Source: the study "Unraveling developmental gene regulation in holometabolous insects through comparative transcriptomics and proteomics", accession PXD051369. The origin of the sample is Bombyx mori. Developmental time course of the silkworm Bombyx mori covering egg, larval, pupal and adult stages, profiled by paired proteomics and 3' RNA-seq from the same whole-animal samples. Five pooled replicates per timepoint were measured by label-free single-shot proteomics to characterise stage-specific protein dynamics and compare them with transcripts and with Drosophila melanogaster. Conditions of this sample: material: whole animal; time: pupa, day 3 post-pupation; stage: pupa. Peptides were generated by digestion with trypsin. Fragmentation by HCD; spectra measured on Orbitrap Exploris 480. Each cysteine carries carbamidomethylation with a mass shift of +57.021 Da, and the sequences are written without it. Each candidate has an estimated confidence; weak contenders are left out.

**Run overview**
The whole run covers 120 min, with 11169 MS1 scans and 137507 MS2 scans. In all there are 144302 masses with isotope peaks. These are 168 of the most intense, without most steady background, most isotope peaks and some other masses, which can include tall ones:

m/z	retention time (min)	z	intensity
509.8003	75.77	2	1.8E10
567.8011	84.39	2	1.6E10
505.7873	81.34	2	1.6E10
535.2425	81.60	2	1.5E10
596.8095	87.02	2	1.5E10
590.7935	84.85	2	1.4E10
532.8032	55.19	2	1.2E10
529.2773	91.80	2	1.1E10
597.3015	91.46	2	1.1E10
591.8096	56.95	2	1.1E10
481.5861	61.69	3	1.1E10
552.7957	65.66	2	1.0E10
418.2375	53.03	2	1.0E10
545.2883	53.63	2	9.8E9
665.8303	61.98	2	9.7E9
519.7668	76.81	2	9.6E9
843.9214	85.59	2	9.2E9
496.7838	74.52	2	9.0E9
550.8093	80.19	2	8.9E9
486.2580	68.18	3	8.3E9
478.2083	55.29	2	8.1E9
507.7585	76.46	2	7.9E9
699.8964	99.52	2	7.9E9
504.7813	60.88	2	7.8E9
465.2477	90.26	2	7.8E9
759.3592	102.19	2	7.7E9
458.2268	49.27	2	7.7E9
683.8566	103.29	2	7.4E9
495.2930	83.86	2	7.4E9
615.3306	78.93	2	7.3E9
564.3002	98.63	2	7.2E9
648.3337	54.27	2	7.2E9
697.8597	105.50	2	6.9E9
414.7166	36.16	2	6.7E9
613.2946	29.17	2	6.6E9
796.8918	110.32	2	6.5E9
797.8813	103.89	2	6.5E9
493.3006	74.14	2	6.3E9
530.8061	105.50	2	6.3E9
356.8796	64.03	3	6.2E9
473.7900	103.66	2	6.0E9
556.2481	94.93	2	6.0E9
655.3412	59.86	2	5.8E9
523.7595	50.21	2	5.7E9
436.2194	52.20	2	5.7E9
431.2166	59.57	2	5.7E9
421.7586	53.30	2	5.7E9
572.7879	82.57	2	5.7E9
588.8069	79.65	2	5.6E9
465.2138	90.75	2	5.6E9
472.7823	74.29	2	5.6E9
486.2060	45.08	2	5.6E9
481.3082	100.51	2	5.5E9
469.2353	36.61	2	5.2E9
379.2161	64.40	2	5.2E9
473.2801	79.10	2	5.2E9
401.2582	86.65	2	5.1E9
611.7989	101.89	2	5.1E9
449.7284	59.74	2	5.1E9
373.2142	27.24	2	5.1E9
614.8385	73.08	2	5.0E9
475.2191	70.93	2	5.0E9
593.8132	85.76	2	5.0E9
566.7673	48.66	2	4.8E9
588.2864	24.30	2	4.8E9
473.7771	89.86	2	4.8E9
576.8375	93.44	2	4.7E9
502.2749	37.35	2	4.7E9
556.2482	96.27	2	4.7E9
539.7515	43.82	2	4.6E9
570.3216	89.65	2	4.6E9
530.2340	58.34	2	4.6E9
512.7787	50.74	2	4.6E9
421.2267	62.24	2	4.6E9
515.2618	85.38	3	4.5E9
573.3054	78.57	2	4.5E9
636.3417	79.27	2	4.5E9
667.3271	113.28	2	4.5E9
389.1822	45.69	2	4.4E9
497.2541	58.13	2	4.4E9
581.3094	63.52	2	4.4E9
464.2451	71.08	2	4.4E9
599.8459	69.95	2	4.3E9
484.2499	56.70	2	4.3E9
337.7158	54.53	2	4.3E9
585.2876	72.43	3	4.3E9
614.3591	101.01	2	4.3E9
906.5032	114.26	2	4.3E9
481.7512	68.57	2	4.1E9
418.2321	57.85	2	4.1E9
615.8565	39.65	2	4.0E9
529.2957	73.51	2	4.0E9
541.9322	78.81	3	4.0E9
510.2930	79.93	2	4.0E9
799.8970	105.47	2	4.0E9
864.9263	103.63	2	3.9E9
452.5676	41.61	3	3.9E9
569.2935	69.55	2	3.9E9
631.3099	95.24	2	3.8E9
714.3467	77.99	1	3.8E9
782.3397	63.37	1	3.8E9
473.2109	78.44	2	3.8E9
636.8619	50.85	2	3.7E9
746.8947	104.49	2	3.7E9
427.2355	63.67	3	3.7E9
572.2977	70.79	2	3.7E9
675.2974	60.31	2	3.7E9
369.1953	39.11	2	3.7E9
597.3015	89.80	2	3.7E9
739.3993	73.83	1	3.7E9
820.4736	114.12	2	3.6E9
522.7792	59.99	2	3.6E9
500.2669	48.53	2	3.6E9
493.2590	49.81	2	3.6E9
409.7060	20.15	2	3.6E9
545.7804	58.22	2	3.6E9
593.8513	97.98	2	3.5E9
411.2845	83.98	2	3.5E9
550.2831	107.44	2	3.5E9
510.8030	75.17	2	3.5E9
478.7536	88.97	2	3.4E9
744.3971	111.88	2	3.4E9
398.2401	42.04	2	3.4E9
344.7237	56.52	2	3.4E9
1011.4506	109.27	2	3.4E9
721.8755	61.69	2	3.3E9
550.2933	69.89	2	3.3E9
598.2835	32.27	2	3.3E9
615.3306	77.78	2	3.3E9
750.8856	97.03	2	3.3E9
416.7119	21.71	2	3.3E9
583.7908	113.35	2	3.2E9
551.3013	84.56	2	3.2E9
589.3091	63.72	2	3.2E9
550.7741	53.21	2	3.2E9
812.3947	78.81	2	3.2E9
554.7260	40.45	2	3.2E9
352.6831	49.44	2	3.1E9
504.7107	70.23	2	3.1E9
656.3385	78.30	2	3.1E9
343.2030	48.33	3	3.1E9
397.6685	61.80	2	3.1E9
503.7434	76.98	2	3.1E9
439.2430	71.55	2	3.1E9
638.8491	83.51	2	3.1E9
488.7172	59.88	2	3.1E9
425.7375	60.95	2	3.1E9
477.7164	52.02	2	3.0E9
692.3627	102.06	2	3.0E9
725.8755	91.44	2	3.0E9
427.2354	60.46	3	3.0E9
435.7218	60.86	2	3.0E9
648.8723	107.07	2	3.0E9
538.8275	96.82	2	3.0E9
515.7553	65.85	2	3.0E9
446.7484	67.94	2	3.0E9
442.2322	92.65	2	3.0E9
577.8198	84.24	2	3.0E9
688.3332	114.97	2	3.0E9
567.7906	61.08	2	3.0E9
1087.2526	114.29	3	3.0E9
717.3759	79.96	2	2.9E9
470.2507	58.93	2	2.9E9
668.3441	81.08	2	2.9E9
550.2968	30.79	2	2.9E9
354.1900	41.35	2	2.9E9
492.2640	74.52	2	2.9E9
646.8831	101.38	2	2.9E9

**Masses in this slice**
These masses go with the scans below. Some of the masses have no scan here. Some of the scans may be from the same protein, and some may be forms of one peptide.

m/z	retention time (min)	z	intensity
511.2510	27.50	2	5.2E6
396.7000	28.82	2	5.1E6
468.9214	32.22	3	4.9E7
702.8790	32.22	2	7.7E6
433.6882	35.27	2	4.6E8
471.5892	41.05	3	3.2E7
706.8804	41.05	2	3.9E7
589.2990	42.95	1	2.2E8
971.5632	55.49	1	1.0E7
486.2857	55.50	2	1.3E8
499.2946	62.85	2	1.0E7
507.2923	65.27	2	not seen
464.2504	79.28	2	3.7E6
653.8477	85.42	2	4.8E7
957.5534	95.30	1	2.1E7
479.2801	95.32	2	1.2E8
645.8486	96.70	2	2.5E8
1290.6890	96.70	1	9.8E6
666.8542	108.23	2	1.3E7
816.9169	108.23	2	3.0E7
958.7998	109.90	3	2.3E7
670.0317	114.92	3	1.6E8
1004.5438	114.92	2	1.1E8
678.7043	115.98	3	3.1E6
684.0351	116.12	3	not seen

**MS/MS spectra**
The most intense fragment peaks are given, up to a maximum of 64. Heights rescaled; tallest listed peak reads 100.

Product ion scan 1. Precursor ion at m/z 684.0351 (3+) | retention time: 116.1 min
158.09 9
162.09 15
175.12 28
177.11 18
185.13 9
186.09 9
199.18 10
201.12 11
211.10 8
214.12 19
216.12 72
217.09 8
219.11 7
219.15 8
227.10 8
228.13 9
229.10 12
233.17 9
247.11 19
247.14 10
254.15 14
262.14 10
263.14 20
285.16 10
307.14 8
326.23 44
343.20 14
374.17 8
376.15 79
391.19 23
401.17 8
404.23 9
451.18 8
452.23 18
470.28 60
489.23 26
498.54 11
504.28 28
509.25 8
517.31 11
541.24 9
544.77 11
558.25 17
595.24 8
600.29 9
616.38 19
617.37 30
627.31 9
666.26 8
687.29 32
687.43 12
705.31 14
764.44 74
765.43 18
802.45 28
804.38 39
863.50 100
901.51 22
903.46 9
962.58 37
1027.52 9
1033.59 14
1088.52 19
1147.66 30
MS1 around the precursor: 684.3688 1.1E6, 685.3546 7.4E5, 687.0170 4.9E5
Peaks accounted for: 175.12 = y1 | 391.19 = y3 | 504.28 = y4 | 617.37 = y5 | 764.44 = y6 | 863.50 = y7 | 962.58 = y8 | 1033.59 = y9 | 517.31 = y9++ | 1147.66 = y10 | 247.11 = b2 | 376.15 = b3 | 489.23 = b4 | 705.31 = b6 | 804.38 = b7 | 903.46 = b8 | 1088.52 = b10 | 158.09 = y1-NH3 | 374.17 = y3-NH3 | 229.10 = b2-H2O | 558.25 = b5-H2O | 687.29 = b6-H2O | 162.09 = a1 | 219.11 = a2 | 186.09 = internal NA | 201.12 = internal IS | 214.12 = internal VN | 219.15 = internal VF-CO | 247.14 = internal VF | 285.16 = internal VNA
Leading candidate: [+42.0106]-FGEISEVVNAVVFLLSER
Probability correct: 0.85
From: Ketoreductase domain-containing protein (A0A8R1WJE0)

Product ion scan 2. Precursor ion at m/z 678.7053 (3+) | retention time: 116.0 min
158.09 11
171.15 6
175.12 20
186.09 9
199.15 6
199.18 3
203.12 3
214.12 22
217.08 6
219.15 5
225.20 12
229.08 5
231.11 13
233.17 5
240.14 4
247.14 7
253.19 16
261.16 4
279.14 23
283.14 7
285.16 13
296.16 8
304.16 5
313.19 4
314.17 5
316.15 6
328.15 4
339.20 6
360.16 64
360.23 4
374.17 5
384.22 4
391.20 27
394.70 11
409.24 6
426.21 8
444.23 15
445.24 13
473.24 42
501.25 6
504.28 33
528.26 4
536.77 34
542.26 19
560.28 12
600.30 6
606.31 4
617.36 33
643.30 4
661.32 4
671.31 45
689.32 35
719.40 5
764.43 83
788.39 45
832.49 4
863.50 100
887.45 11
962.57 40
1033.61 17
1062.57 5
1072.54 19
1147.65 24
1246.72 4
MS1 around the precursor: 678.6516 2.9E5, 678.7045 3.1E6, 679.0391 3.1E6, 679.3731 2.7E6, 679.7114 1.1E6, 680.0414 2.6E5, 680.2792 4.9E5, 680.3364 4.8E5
Relative to scan 1, this peptide measures about 15.99 Da lighter. Recurring here: scan 1's y3, y4, y5, y6, y7, y8, y9 and y10. Moved by the same mass: scan 1's b2 to 231.11, b3 to 360.16, b4 to 473.24, b6 to 689.32, b7 to 788.39.
Peaks accounted for: 175.12 = y1 | 304.16 = y2 | 391.20 = y3 | 504.28 = y4 | 617.36 = y5 | 764.43 = y6 | 863.50 = y7 | 962.57 = y8 | 1033.61 = y9 | 1147.65 = y10 | 1246.72 = y11 | 231.11 = b2 | 360.16 = b3 | 473.24 = b4 | 560.28 = b5 | 689.32 = b6 | 788.39 = b7 | 887.45 = b8 | 1072.54 = b10 | 158.09 = y1-NH3 | 374.17 = y3-NH3 | 542.26 = b5-H2O | 671.31 = b6-H2O | 203.12 = a2 | 445.24 = a4 | 661.32 = a6 | 171.15 = internal VV-CO | 186.09 = internal NA | 199.15 = internal VV | 214.12 = internal VN | 217.08 = internal SE | 219.15 = internal VF-CO | 233.17 = internal FL-CO | 247.14 = internal VF | 261.16 = internal FL | 285.16 = internal VNA | 313.19 = internal VVN | 316.15 = internal SEV | 384.22 = internal VVNA
Leading candidate: [+26.0157]-FGEISEVVNAVVFLLSER
Probability correct: 0.90
From: Ketoreductase domain-containing protein (A0A8R1WJE0)

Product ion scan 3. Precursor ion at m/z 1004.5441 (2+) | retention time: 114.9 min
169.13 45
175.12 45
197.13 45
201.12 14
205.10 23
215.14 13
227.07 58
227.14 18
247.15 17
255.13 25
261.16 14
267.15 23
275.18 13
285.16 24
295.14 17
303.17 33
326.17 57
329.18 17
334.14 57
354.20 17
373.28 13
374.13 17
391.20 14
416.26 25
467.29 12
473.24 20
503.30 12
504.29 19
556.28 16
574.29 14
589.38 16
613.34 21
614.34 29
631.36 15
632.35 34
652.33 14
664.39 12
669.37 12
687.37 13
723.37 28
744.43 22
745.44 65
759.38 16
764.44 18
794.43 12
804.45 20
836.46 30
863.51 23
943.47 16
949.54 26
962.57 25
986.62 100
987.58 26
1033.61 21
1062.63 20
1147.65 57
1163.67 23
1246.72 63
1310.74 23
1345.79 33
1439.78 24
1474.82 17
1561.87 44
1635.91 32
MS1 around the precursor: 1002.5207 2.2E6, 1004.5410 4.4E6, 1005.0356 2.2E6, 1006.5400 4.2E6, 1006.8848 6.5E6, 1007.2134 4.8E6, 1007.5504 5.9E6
Against scan 2, this peptide measures about 26.02 Da lighter. Recurring here: that scan's y1, y3, y6, y7, y8, y9, y10 and y11. Shifted by that mass: scan 2's b2 to 205.10, b3 to 334.14.
Peaks accounted for: 175.12 = y1 | 391.20 = y3 | 764.44 = y6 | 863.51 = y7 | 962.57 = y8 | 1033.61 = y9 | 1147.65 = y10 | 1246.72 = y11 | 1345.79 = y12 | 1474.82 = y13 | 1561.87 = y14 | 205.10 = b2 | 334.14 = b3 | 664.39 = y12-H2O++
Leading candidate: FGEISEVVNAVVFLLSER
Probability correct: 0.99
From: Ketoreductase domain-containing protein (A0A8R1WJE0)

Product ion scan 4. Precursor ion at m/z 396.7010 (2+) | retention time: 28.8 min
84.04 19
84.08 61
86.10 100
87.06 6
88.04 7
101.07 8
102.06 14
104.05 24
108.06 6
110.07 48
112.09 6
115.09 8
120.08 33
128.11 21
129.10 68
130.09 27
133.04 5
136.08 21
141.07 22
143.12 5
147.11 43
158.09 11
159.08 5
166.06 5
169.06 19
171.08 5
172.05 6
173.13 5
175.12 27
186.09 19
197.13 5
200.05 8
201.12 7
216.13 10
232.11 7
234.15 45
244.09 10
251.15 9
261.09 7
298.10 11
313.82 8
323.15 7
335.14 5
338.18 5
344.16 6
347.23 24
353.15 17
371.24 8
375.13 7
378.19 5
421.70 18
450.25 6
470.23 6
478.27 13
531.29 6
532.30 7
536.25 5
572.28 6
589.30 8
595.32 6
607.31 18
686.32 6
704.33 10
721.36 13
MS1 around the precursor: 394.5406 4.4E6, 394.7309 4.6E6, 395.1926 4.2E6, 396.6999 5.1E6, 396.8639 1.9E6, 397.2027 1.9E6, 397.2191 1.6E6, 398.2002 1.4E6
Peaks accounted for: 147.11 = y1 | 234.15 = y2 | 347.23 = y3 | 478.27 = y4 | 607.31 = y5 | 721.36 = y6 | 186.09 = b2 | 129.10 = y1-H2O | 130.09 = y1-NH3 | 216.13 = y2-H2O | 589.30 = y5-H2O | 704.33 = y6-NH3 | 169.06 = b2-NH3 | 298.10 = b3-NH3 | 158.09 = a2 | 375.13 = internal NEM | 84.04 = immonium E-H2O | 84.08 = immonium K-NH3 | 86.10 = immonium L/I | 87.06 = immonium N | 102.06 = immonium E | 104.05 = immonium M
Leading candidate: ANEMLSK
Probability correct: 0.99
From: Ketoreductase domain-containing protein (A0A8R1WJE0)

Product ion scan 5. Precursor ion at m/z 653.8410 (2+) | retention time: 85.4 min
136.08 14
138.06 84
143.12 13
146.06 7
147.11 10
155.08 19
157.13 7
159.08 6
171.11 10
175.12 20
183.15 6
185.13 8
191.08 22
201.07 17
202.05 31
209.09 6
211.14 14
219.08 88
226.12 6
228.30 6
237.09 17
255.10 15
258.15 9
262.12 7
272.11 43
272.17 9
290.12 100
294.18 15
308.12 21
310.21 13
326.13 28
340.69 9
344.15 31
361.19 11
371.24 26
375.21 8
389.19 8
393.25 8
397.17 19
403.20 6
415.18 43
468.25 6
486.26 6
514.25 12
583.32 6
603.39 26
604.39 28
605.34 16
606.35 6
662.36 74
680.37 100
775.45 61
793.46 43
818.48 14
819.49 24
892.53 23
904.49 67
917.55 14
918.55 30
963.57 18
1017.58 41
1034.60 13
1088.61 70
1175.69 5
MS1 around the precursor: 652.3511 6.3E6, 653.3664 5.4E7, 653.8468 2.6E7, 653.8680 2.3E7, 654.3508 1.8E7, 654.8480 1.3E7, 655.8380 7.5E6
Peaks accounted for: 175.12 = y1 | 605.34 = y5 | 662.36 = y6 | 775.45 = y7 | 904.49 = y8 | 1017.58 = y9 | 1088.61 = y10 | 219.08 = b2 | 290.12 = b3 | 403.20 = b4 | 155.08 = b2-CH4SO | 201.07 = b2-H2O | 226.12 = b3-CH4SO | 272.11 = b3-H2O | 468.25 = b5-CH4SO | 191.08 = a2 | 262.12 = a3 | 375.21 = a4 | 143.12 = internal LG-CO | 157.13 = internal AL-CO | 171.11 = internal LG | 185.13 = internal AL | 136.08 = immonium Y
Leading candidate: AM[+15.9949]ALELGPYGIR
Probability correct: 0.90
From: Ketoreductase domain-containing protein (A0A8R1WJE0)

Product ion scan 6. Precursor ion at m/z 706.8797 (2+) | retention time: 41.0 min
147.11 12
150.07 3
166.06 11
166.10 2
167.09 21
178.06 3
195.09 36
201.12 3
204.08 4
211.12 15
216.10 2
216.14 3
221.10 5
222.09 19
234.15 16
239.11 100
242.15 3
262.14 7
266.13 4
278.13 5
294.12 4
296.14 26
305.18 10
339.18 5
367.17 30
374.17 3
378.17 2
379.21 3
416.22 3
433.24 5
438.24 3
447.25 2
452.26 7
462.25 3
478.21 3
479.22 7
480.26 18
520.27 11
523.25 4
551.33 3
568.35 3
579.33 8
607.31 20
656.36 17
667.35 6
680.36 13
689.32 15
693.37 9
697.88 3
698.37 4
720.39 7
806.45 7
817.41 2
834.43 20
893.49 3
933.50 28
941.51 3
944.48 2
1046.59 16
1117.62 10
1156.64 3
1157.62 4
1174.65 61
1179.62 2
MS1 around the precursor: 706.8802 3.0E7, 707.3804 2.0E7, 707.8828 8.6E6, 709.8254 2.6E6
Peaks accounted for: 147.11 = y1 | 234.15 = y2 | 305.18 = y3 | 433.24 = y4 | 520.27 = y5 | 607.31 = y6 | 720.39 = y7 | 834.43 = y8 | 933.50 = y9 | 1046.59 = y10 | 1117.62 = y11 | 1174.65 = y12 | 656.36 = y13++ | 239.11 = b2 | 296.14 = b3 | 367.17 = b4 | 480.26 = b5 | 579.33 = b6 | 693.37 = b7 | 806.45 = b8 | 893.49 = b9 | 447.25 = b9++ | 1179.62 = b12 | 216.14 = y2-H2O | 416.22 = y4-NH3 | 817.41 = y8-NH3 | 1156.64 = y12-H2O | 1157.62 = y12-NH3 | 221.10 = b2-H2O | 278.13 = b3-H2O | 462.25 = b5-H2O | 438.24 = b9-H2O++ | 211.12 = a2 | 339.18 = a4 | 452.26 = a5 | 551.33 = a6 | 697.88 = precursor-H2O++ | 167.09 = internal HG-CO | 195.09 = internal HG | 201.12 = internal IS | 216.10 = internal SQ | 242.15 = internal GAI | 266.13 = internal HGA | 374.17 = internal SSQA | 379.21 = internal HGAI | 698.37 = precursor-H2O++ isotope
Leading candidate: THGAIVNISSQASK
Probability correct: 0.99
From: Ketoreductase domain-containing protein (A0A8R1WJE0)

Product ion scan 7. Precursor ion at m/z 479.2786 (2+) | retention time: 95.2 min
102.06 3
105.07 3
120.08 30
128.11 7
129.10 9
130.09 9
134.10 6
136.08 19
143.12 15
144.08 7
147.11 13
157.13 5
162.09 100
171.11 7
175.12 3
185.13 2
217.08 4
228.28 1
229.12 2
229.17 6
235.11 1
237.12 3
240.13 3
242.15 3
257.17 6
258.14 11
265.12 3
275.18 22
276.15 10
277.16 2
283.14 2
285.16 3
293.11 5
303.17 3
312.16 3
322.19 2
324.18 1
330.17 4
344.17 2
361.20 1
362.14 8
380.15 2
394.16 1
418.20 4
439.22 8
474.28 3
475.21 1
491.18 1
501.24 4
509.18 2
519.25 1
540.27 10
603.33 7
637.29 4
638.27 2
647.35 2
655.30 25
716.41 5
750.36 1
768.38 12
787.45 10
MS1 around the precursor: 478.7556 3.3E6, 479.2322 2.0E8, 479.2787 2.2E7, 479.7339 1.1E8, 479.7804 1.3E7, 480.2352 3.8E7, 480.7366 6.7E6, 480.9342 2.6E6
Peaks accounted for: 175.12 = y1 | 361.20 = y2 | 474.28 = y3 | 603.33 = y4 | 716.41 = y5 | 787.45 = y6 | 171.11 = b2 | 242.15 = b3 | 344.17 = y2-NH3 | 143.12 = a2 | 102.06 = immonium E
Leading candidate: GIAIELWR
Probability correct: 0.90
From: Ketoreductase domain-containing protein (A0A8R1WJE0)

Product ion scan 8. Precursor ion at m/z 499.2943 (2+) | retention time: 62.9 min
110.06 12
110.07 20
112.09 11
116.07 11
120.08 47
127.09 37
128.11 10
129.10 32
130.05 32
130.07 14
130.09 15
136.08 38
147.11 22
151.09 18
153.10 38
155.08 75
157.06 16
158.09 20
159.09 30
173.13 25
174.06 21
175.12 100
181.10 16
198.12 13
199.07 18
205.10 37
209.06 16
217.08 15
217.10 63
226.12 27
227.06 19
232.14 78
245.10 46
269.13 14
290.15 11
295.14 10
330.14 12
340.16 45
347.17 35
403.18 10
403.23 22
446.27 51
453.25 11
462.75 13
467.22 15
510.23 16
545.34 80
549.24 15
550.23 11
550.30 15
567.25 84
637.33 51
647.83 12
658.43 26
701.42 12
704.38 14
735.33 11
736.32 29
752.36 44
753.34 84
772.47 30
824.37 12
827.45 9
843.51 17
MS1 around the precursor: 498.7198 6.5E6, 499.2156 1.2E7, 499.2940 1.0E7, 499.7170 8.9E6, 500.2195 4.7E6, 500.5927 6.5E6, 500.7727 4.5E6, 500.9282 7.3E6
Peaks accounted for: 175.12 = y1 | 446.27 = y4 | 545.34 = y5 | 658.43 = y6 | 772.47 = y7 | 843.51 = y8 | 155.08 = b2 | 226.12 = b3 | 340.16 = b4 | 453.25 = b5 | 158.09 = y1-NH3 | 127.09 = a2 | 198.12 = a3 | 112.09 = immonium R-NH3
Leading candidate: [+26.0157]-AGANIVALSR
Probability correct: 0.85
From: Ketoreductase domain-containing protein (A0A8R1WJE0)

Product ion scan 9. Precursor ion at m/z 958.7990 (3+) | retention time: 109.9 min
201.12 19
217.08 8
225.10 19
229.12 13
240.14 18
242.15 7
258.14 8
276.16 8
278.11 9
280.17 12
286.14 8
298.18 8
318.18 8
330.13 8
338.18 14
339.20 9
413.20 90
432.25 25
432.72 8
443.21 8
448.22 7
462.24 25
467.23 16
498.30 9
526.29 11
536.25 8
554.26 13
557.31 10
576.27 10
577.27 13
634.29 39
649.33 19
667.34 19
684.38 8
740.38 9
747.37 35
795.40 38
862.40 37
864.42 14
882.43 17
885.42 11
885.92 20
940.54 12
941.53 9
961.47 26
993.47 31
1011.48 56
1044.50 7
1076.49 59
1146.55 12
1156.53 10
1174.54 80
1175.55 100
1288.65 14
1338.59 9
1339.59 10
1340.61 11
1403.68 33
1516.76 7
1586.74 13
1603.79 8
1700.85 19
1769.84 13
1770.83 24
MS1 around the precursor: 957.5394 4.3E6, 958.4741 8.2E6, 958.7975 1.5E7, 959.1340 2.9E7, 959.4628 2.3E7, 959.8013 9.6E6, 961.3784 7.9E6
Peaks accounted for: 276.16 = y2 | 462.24 = y3 | 577.27 = y4 | 634.29 = y5 | 747.37 = y6 | 862.40 = y7 | 961.47 = y8 | 1076.49 = y9 | 1175.55 = y10 | 1288.65 = y11 | 1403.68 = y12 | 1516.76 = y13 | 1603.79 = y14 | 1700.85 = y15 | 225.10 = b2 | 338.18 = b3 | 467.23 = b4 | 554.26 = b5 | 667.34 = b6 | 795.40 = b7 | 882.43 = b8 | 1011.48 = b9 | 1174.54 = b10 | 1586.74 = b14 | 258.14 = y2-H2O | 536.25 = b5-H2O | 649.33 = b6-H2O | 864.42 = b8-H2O | 432.72 = b8-H2O++ | 993.47 = b9-H2O | 1156.53 = b10-H2O | 1340.61 = b12-H2O | 1146.55 = a10 | 201.12 = internal SL | 217.08 = internal ES | 229.12 = internal ID | 242.15 = internal LQ | 280.17 = internal PSI-H2O | 286.14 = internal DIG | 298.18 = internal PSI | 330.13 = internal DVD | 413.20 = internal PSID | 443.21 = internal DIVD | 526.29 = internal PSIDI
Leading candidate: SHLESLQSEYPSIDIVDVDIGDWEK
Probability correct: 0.99
From: Ketoreductase domain-containing protein (A0A8R1WJE0)

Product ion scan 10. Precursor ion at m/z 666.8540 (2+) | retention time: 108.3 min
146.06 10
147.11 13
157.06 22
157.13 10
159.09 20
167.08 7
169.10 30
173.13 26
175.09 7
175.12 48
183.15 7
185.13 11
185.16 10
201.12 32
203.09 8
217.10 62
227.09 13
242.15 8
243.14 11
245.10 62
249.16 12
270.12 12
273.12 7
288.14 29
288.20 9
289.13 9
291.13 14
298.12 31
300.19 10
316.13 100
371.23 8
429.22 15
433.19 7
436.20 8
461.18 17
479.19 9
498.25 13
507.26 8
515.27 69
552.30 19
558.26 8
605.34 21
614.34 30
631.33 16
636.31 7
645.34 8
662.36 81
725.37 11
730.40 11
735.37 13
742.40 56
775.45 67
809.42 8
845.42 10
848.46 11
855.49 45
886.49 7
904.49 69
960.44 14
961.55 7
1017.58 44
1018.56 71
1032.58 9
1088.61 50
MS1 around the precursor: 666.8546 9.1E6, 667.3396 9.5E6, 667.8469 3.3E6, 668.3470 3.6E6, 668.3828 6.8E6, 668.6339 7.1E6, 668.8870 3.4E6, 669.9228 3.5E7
Against scan 5, the neutral mass is about 26.03 Da heavier. The peaks in common include that scan's y1, y5, y6, y7, y8, y9 and y10. Shifted by that mass: scan 5's b4 to 429.22.
Peaks accounted for: 175.12 = y1 | 288.20 = y2 | 605.34 = y5 | 662.36 = y6 | 775.45 = y7 | 904.49 = y8 | 1017.58 = y9 | 1088.61 = y10 | 245.10 = b2 | 316.13 = b3 | 429.22 = b4 | 558.26 = b5 | 645.34 = y6-NH3 | 886.49 = y8-H2O | 227.09 = b2-H2O | 298.12 = b3-H2O | 217.10 = a2 | 288.14 = a3 | 157.13 = internal AL-CO | 175.09 = internal MA-CO | 185.13 = internal AL | 203.09 = internal MA | 243.14 = internal LE
Leading candidate: [+42.0106]-AMALELGPYGIR
Probability correct: 0.70
From: Ketoreductase domain-containing protein (A0A8R1WJE0), if the peptide is right

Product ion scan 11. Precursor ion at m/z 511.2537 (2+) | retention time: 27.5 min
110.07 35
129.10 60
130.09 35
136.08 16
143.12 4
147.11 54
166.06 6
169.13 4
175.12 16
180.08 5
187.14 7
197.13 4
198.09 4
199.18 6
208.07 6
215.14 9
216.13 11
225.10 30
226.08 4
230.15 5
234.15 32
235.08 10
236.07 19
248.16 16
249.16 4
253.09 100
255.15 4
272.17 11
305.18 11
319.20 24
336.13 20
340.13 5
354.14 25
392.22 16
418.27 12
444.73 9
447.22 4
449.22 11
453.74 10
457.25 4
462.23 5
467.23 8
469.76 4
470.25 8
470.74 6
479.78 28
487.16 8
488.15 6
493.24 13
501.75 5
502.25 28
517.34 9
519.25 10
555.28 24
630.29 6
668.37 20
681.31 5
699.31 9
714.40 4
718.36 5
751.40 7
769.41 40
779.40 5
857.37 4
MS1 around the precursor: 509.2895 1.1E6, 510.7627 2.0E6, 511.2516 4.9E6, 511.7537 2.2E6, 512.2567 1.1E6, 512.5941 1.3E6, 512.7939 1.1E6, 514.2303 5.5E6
Peaks accounted for: 147.11 = y1 | 234.15 = y2 | 305.18 = y3 | 392.22 = y4 | 555.28 = y5 | 668.37 = y6 | 769.41 = y7 | 453.74 = y8++ | 253.09 = b2 | 354.14 = b3 | 467.23 = b4 | 630.29 = b5 | 129.10 = y1-H2O | 130.09 = y1-NH3 | 216.13 = y2-H2O | 751.40 = y7-H2O | 444.73 = y8-H2O++ | 235.08 = b2-H2O | 336.13 = b3-H2O | 449.22 = b4-H2O | 699.31 = b6-H2O | 225.10 = a2 | 502.25 = precursor-H2O++ | 187.14 = internal TI-CO | 197.13 = internal TI-H2O | 215.14 = internal TI | 110.07 = immonium H | 136.08 = immonium Y
Leading candidate: DHTIYSASK
Probability correct: 0.99
From: Ketoreductase domain-containing protein (A0A8R1WJE0)

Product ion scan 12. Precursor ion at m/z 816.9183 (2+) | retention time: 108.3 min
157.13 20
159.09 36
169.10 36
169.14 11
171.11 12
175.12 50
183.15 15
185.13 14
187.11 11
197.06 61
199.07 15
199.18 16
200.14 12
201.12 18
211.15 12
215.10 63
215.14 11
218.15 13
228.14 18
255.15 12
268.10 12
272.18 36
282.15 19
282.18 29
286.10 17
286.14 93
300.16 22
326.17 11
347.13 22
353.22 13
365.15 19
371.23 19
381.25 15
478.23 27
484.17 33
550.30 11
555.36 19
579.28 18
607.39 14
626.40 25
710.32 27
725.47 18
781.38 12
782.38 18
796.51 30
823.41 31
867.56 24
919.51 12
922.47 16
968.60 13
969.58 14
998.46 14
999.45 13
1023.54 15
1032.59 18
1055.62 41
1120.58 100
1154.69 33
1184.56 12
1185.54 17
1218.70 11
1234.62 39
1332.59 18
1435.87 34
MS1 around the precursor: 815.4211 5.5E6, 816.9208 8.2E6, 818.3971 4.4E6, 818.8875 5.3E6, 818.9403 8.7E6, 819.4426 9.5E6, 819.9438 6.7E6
Peaks accounted for: 218.15 = y2 | 478.23 = y4 | 579.28 = y5 | 710.32 = y6 | 823.41 = y7 | 922.47 = y8 | 1023.54 = y9 | 1120.58 = y10 | 1234.62 = y11 | 215.10 = b2 | 286.14 = b3 | 200.14 = y2-H2O | 201.12 = y2-NH3 | 187.11 = a2
Leading candidate: VN[+0.9840]AINPTVIMTEMAK
Probability correct: 0.98
From: Ketoreductase domain-containing protein (A0A8R1WJE0)

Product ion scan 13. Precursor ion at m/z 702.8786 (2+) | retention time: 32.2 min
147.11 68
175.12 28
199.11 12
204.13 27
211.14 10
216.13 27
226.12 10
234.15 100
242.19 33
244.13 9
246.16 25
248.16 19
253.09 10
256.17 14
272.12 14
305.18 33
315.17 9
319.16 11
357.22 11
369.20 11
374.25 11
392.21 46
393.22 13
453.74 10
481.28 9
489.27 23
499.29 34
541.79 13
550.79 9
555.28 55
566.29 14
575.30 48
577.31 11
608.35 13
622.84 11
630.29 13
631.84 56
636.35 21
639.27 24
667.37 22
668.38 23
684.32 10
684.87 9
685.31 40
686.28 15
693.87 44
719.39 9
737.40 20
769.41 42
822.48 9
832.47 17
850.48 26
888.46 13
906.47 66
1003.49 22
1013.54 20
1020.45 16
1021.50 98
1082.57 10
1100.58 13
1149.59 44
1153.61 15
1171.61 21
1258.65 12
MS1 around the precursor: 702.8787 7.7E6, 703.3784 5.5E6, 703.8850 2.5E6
Against scan 11, the neutral mass is about 383.25 Da heavier. Shared peaks include that scan's y1, y2, y3, y4, y5, y7 and y8++. Moved by the same mass: that scan's b2 to 636.35 (b6 here), b3 to 737.40 (b7 here), b4 to 850.48 (b8 here), b5 to 1013.54 (b9 here).
Peaks accounted for: 147.11 = y1 | 234.15 = y2 | 305.18 = y3 | 392.21 = y4 | 555.28 = y5 | 769.41 = y7 | 906.47 = y8 | 453.74 = y8++ | 1021.50 = y9 | 1149.59 = y10 | 575.30 = y10++ | 631.84 = y11++ | 256.17 = b3 | 499.29 = b5 | 636.35 = b6 | 737.40 = b7 | 369.20 = b7++ | 850.48 = b8 | 1013.54 = b9 | 1100.58 = b10 | 550.79 = b10++ | 1171.61 = b11 | 1258.65 = b12 | 216.13 = y2-H2O | 888.46 = y8-H2O | 1003.49 = y9-H2O | 566.29 = y10-H2O++ | 622.84 = y11-H2O++ | 481.28 = b5-H2O | 719.39 = b7-H2O | 832.47 = b8-H2O | 1082.57 = b10-H2O | 541.79 = b10-H2O++ | 1153.61 = b11-H2O | 577.31 = b11-H2O++ | 608.35 = a6 | 822.48 = a8 | 693.87 = precursor-H2O++ | 242.19 = internal LK | 244.13 = internal KD | 253.09 = internal DH | 357.22 = internal LKD
Leading candidate: AALKDHTIYSASK
Probability correct: 0.99
From: Ketoreductase domain-containing protein (A0A8R1WJE0)

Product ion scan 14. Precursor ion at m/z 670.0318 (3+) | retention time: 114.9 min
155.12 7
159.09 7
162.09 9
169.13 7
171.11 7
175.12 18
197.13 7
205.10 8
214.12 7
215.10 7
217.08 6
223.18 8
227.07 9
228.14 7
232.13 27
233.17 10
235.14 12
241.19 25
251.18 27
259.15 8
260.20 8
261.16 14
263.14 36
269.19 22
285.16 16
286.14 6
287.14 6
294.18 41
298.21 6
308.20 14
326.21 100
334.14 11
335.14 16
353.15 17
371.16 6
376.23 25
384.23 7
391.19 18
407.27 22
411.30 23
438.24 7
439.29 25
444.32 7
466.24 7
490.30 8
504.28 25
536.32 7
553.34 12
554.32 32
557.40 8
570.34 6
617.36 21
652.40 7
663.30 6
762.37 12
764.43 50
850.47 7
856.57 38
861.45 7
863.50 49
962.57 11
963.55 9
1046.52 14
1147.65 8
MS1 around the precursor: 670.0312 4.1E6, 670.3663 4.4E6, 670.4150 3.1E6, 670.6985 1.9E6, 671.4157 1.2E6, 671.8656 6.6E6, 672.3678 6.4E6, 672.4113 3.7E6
Same neutral mass as scan 3, at another charge and at about the same time. Recurring here: that scan's b2, b3, y1, y3, y6, y7, y8 and y10.
Peaks accounted for: 175.12 = y1 | 391.19 = y3 | 504.28 = y4 | 617.36 = y5 | 764.43 = y6 | 863.50 = y7 | 962.57 = y8 | 1147.65 = y10 | 205.10 = b2 | 334.14 = b3 | 663.30 = b6 | 762.37 = b7 | 1046.52 = b10 | 285.16 = internal VNA
Leading candidate: FGEISEVVNAVVFLLSER
Probability correct: 0.99
From: Ketoreductase domain-containing protein (A0A8R1WJE0)

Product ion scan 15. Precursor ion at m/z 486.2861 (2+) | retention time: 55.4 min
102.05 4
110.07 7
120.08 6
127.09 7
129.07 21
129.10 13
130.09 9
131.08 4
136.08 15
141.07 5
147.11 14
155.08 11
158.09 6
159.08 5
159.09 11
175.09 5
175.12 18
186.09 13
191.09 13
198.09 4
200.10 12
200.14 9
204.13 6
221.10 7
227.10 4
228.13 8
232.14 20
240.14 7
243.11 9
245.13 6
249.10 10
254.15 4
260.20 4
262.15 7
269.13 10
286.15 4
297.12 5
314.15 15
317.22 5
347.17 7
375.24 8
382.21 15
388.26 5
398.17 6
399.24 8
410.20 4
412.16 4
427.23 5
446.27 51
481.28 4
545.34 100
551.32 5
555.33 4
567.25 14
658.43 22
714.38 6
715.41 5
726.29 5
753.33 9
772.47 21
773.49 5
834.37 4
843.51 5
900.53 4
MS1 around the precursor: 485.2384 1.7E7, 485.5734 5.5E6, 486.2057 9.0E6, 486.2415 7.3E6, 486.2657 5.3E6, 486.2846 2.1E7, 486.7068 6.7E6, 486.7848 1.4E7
Against scan 8, the neutral mass is about 26.02 Da lighter. Shared peaks include scan 8's y1, y4, y5, y6, y7 and y8. Moved by the same mass: that scan's b2 to 129.07, b3 to 200.10, b4 to 314.15, b5 to 427.23.
Peaks accounted for: 175.12 = y1 | 262.15 = y2 | 375.24 = y3 | 446.27 = y4 | 545.34 = y5 | 658.43 = y6 | 772.47 = y7 | 843.51 = y8 | 900.53 = y9 | 129.07 = b2 | 200.10 = b3 | 314.15 = b4 | 427.23 = b5 | 158.09 = y1-NH3 | 245.13 = y2-NH3 | 297.12 = b4-NH3 | 286.15 = a4 | 399.24 = a5 | 186.09 = internal AN | 200.14 = internal NI-CO | 228.13 = internal NI | 243.11 = internal GAN
Leading candidate: AGANIVALSR
Probability correct: 0.99
From: Ketoreductase domain-containing protein (A0A8R1WJE0)
Likely interfering peptide: GTVYYALGK (2+, m/z 486.26): 147.11 = y1 | 159.08 = b2 | 204.13 = y2 | 317.22 = y3 | 388.26 = y4 | 551.32 = y5 | 714.38 = y6

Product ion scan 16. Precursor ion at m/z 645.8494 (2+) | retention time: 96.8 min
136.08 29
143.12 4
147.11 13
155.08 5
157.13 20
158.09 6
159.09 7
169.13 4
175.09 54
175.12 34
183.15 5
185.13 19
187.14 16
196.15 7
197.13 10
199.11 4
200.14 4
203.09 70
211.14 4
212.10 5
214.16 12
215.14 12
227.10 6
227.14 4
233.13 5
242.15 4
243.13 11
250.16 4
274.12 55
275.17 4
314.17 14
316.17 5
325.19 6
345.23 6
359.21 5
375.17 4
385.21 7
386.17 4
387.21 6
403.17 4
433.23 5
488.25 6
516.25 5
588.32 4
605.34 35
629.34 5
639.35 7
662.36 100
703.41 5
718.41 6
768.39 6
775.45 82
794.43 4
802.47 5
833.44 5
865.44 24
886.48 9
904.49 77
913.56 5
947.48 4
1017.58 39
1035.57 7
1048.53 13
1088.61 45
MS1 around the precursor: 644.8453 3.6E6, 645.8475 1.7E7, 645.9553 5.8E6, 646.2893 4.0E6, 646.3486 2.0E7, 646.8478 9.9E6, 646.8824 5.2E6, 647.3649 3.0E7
Against scan 5, this peptide measures about 15.98 Da lighter. Recurring here: scan 5's y1, y5, y6, y7, y8, y9 and y10. Shifted by that mass: that scan's b4 to 387.21.
Peaks accounted for: 175.12 = y1 | 345.23 = y3 | 605.34 = y5 | 662.36 = y6 | 775.45 = y7 | 904.49 = y8 | 1017.58 = y9 | 1088.61 = y10 | 203.09 = b2 | 274.12 = b3 | 387.21 = b4 | 516.25 = b5 | 158.09 = y1-NH3 | 588.32 = y5-NH3 | 886.48 = y8-H2O | 175.09 = a2 | 359.21 = a4 | 488.25 = a5 | 155.08 = internal GP | 157.13 = internal AL-CO | 185.13 = internal AL | 215.14 = internal LE-CO | 243.13 = internal LE | 314.17 = internal ALE | 316.17 = internal MAL | 375.17 = internal GPYG | 136.08 = immonium Y
Leading candidate: AMALELGPYGIR
Probability correct: 0.99
From: Ketoreductase domain-containing protein (A0A8R1WJE0)

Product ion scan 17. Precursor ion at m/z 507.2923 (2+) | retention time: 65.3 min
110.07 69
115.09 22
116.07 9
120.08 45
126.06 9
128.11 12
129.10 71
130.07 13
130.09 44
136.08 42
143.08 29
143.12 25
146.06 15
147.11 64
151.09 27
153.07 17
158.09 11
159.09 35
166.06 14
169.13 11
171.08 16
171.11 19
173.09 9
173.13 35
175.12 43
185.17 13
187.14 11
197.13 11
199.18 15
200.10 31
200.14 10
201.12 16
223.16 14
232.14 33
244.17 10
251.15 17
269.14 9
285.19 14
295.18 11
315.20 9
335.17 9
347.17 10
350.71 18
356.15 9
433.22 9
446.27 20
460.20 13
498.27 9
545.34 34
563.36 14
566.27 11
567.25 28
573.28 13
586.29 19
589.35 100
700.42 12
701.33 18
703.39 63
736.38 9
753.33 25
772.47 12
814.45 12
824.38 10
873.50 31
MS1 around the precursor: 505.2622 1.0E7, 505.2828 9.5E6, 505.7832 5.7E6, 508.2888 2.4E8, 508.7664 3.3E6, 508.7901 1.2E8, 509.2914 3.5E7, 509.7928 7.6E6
Peaks accounted for: 175.12 = y1 | 446.27 = y4 | 545.34 = y5 | 772.47 = y7 | 171.08 = b2 | 158.09 = y1-NH3 | 153.07 = b2-H2O | 143.08 = a2
Leading candidate: [+42.0106]-AGANIVALSR
Probability correct: 0.35
From: Ketoreductase domain-containing protein (A0A8R1WJE0), if the peptide is right

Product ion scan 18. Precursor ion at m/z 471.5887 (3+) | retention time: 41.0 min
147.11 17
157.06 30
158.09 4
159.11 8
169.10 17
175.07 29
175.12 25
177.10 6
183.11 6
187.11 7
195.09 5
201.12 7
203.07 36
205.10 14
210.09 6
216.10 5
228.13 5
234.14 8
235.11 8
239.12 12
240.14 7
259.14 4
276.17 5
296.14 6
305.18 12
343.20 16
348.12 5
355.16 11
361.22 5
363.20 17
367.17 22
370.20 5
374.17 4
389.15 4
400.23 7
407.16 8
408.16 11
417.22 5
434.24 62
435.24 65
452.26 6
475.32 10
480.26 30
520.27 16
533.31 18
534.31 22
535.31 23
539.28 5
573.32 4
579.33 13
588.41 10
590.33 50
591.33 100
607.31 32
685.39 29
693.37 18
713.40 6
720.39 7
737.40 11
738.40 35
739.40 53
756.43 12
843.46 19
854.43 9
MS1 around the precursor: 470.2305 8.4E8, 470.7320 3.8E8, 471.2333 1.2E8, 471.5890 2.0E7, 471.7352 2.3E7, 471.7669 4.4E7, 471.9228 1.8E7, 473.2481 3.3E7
The same neutral mass as scan 6, in a different charge state and at about the same time. The peaks in common include scan 6's b6, b7, y1, y2, y3, y5, y6 and y7.
Peaks accounted for: 147.11 = y1 | 234.14 = y2 | 305.18 = y3 | 520.27 = y5 | 607.31 = y6 | 720.39 = y7 | 239.12 = b2 | 296.14 = b3 | 367.17 = b4 | 480.26 = b5 | 579.33 = b6 | 693.37 = b7 | 452.26 = a5
Leading candidate: THGAIVNISSQASK
Probability correct: 0.99
From: Ketoreductase domain-containing protein (A0A8R1WJE0)
Likely interfering peptide: SDFGVASTR (2+, m/z 470.23): 175.12 = y1 | 203.07 = b2 | 276.17 = y2 | 363.20 = y3 | 407.16 = b4 | 434.24 = y4 | 533.31 = y5 | 590.33 = y6 | 737.40 = y7

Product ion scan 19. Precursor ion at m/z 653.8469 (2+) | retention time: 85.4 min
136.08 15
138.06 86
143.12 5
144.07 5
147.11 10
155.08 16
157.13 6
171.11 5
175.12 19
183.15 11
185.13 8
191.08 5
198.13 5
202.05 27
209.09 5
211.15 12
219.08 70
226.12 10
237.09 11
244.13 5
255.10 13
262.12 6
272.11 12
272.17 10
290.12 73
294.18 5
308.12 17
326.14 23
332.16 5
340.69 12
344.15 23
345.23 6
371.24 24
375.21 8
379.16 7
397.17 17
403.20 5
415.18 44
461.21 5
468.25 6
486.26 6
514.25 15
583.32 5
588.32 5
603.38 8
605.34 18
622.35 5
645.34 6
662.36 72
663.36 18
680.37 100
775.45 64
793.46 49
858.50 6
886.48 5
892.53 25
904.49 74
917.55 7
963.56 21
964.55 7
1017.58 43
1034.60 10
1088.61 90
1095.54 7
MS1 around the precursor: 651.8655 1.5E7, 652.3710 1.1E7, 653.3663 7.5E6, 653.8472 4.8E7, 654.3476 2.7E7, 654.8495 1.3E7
Same precursor as scan 5 and at about the same time. Recurring here: scan 5's b4, y1, y5, y6, y7, y8, y9 and y10.
Peaks accounted for: 175.12 = y1 | 345.23 = y3 | 605.34 = y5 | 662.36 = y6 | 775.45 = y7 | 904.49 = y8 | 1017.58 = y9 | 1088.61 = y10 | 219.08 = b2 | 290.12 = b3 | 403.20 = b4 | 588.32 = y5-NH3 | 886.48 = y8-H2O | 155.08 = b2-CH4SO | 226.12 = b3-CH4SO | 272.11 = b3-H2O | 468.25 = b5-CH4SO | 191.08 = a2 | 262.12 = a3 | 375.21 = a4 | 143.12 = internal LG-CO | 157.13 = internal AL-CO | 171.11 = internal LG | 185.13 = internal AL | 332.16 = internal M[+15.9949]AL | 461.21 = internal M[+15.9949]ALE | 136.08 = immonium Y
Leading candidate: AM[+15.9949]ALELGPYGIR
Probability correct: 0.99
From: Ketoreductase domain-containing protein (A0A8R1WJE0)

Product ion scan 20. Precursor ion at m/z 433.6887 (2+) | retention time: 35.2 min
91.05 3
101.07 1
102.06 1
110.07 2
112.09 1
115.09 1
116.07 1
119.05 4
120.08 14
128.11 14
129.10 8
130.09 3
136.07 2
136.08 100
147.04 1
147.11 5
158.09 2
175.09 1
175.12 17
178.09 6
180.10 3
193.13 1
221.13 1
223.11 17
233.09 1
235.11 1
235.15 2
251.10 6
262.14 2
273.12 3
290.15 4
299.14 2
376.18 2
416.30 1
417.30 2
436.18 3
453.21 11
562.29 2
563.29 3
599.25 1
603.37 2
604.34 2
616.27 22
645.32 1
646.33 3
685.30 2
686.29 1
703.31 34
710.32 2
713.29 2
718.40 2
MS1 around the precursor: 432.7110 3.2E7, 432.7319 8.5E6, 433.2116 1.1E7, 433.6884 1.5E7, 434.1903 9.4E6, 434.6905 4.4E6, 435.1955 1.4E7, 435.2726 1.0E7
Peaks accounted for: none made
Leading candidate: no reliable match

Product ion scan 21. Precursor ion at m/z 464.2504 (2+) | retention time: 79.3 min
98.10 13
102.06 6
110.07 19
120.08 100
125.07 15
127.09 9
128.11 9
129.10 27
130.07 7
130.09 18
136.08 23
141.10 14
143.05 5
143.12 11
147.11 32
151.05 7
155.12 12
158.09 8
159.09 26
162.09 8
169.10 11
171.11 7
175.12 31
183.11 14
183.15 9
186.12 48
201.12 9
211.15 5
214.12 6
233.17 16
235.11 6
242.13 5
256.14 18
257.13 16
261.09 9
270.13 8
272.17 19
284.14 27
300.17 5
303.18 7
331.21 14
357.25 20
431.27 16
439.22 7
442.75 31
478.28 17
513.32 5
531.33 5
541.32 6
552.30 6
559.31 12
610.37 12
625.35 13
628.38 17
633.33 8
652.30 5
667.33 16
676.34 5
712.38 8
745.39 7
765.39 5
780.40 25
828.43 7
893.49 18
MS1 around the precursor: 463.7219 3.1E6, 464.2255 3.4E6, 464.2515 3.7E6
Peaks accounted for: 147.11 = y1 | 357.25 = y3 | 559.31 = y5 | 745.39 = y6 | 183.11 = b2 | 129.10 = y1-H2O | 130.09 = y1-NH3 | 98.10 = a1 | 155.12 = a2 | 159.09 = immonium W
Leading candidate: [+26.0157]-VGWSDPIK
Probability correct: 0.50
From: Ketoreductase domain-containing protein (A0A8R1WJE0), if the peptide is right

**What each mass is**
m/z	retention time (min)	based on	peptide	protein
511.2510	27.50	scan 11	DHTIYSASK	Ketoreductase domain-containing protein (A0A8R1WJE0)
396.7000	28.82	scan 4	ANEMLSK	Ketoreductase domain-containing protein (A0A8R1WJE0)
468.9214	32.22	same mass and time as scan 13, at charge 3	AALKDHTIYSASK	Ketoreductase domain-containing protein (A0A8R1WJE0)
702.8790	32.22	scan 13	AALKDHTIYSASK	Ketoreductase domain-containing protein (A0A8R1WJE0)
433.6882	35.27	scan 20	not assigned	-
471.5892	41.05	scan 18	THGAIVNISSQASK	Ketoreductase domain-containing protein (A0A8R1WJE0)
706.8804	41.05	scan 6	THGAIVNISSQASK	Ketoreductase domain-containing protein (A0A8R1WJE0)
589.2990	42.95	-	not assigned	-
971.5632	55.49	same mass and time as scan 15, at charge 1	AGANIVALSR	Ketoreductase domain-containing protein (A0A8R1WJE0)
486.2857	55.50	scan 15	AGANIVALSR	Ketoreductase domain-containing protein (A0A8R1WJE0)
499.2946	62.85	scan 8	[+26.0157]-AGANIVALSR	Ketoreductase domain-containing protein (A0A8R1WJE0)
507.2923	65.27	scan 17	[+42.0106]-AGANIVALSR (only a guess)	Ketoreductase domain-containing protein (A0A8R1WJE0), if the peptide is right
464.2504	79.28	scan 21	[+26.0157]-VGWSDPIK (uncertain)	Ketoreductase domain-containing protein (A0A8R1WJE0), if the peptide is right
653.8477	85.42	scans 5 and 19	AM[+15.9949]ALELGPYGIR	Ketoreductase domain-containing protein (A0A8R1WJE0)
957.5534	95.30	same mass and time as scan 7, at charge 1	GIAIELWR	Ketoreductase domain-containing protein (A0A8R1WJE0)
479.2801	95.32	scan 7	GIAIELWR	Ketoreductase domain-containing protein (A0A8R1WJE0)
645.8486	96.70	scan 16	AMALELGPYGIR	Ketoreductase domain-containing protein (A0A8R1WJE0)
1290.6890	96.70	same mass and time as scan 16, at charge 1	AMALELGPYGIR	Ketoreductase domain-containing protein (A0A8R1WJE0)
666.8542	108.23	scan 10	[+42.0106]-AMALELGPYGIR (uncertain)	Ketoreductase domain-containing protein (A0A8R1WJE0), if the peptide is right
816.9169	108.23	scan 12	VN[+0.9840]AINPTVIMTEMAK	Ketoreductase domain-containing protein (A0A8R1WJE0)
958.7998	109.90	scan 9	SHLESLQSEYPSIDIVDVDIGDWEK	Ketoreductase domain-containing protein (A0A8R1WJE0)
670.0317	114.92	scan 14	FGEISEVVNAVVFLLSER	Ketoreductase domain-containing protein (A0A8R1WJE0)
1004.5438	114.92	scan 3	FGEISEVVNAVVFLLSER	Ketoreductase domain-containing protein (A0A8R1WJE0)
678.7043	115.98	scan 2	[+26.0157]-FGEISEVVNAVVFLLSER	Ketoreductase domain-containing protein (A0A8R1WJE0)
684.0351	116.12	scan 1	[+42.0106]-FGEISEVVNAVVFLLSER	Ketoreductase domain-containing protein (A0A8R1WJE0)

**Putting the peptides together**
- Scans 1, 2, 3, 4, 5, 6, 7, 8, 9, 11, 12, 13, 14, 15, 16, 18 and 19: 10 peptides of Ketoreductase domain-containing protein (A0A8R1WJE0). These scans cover residues 22-39, 42-66, 127-153, 162-188, 197-203 and 209-226 of its 244 residues. Scans 10, 17 and 21 may belong here too.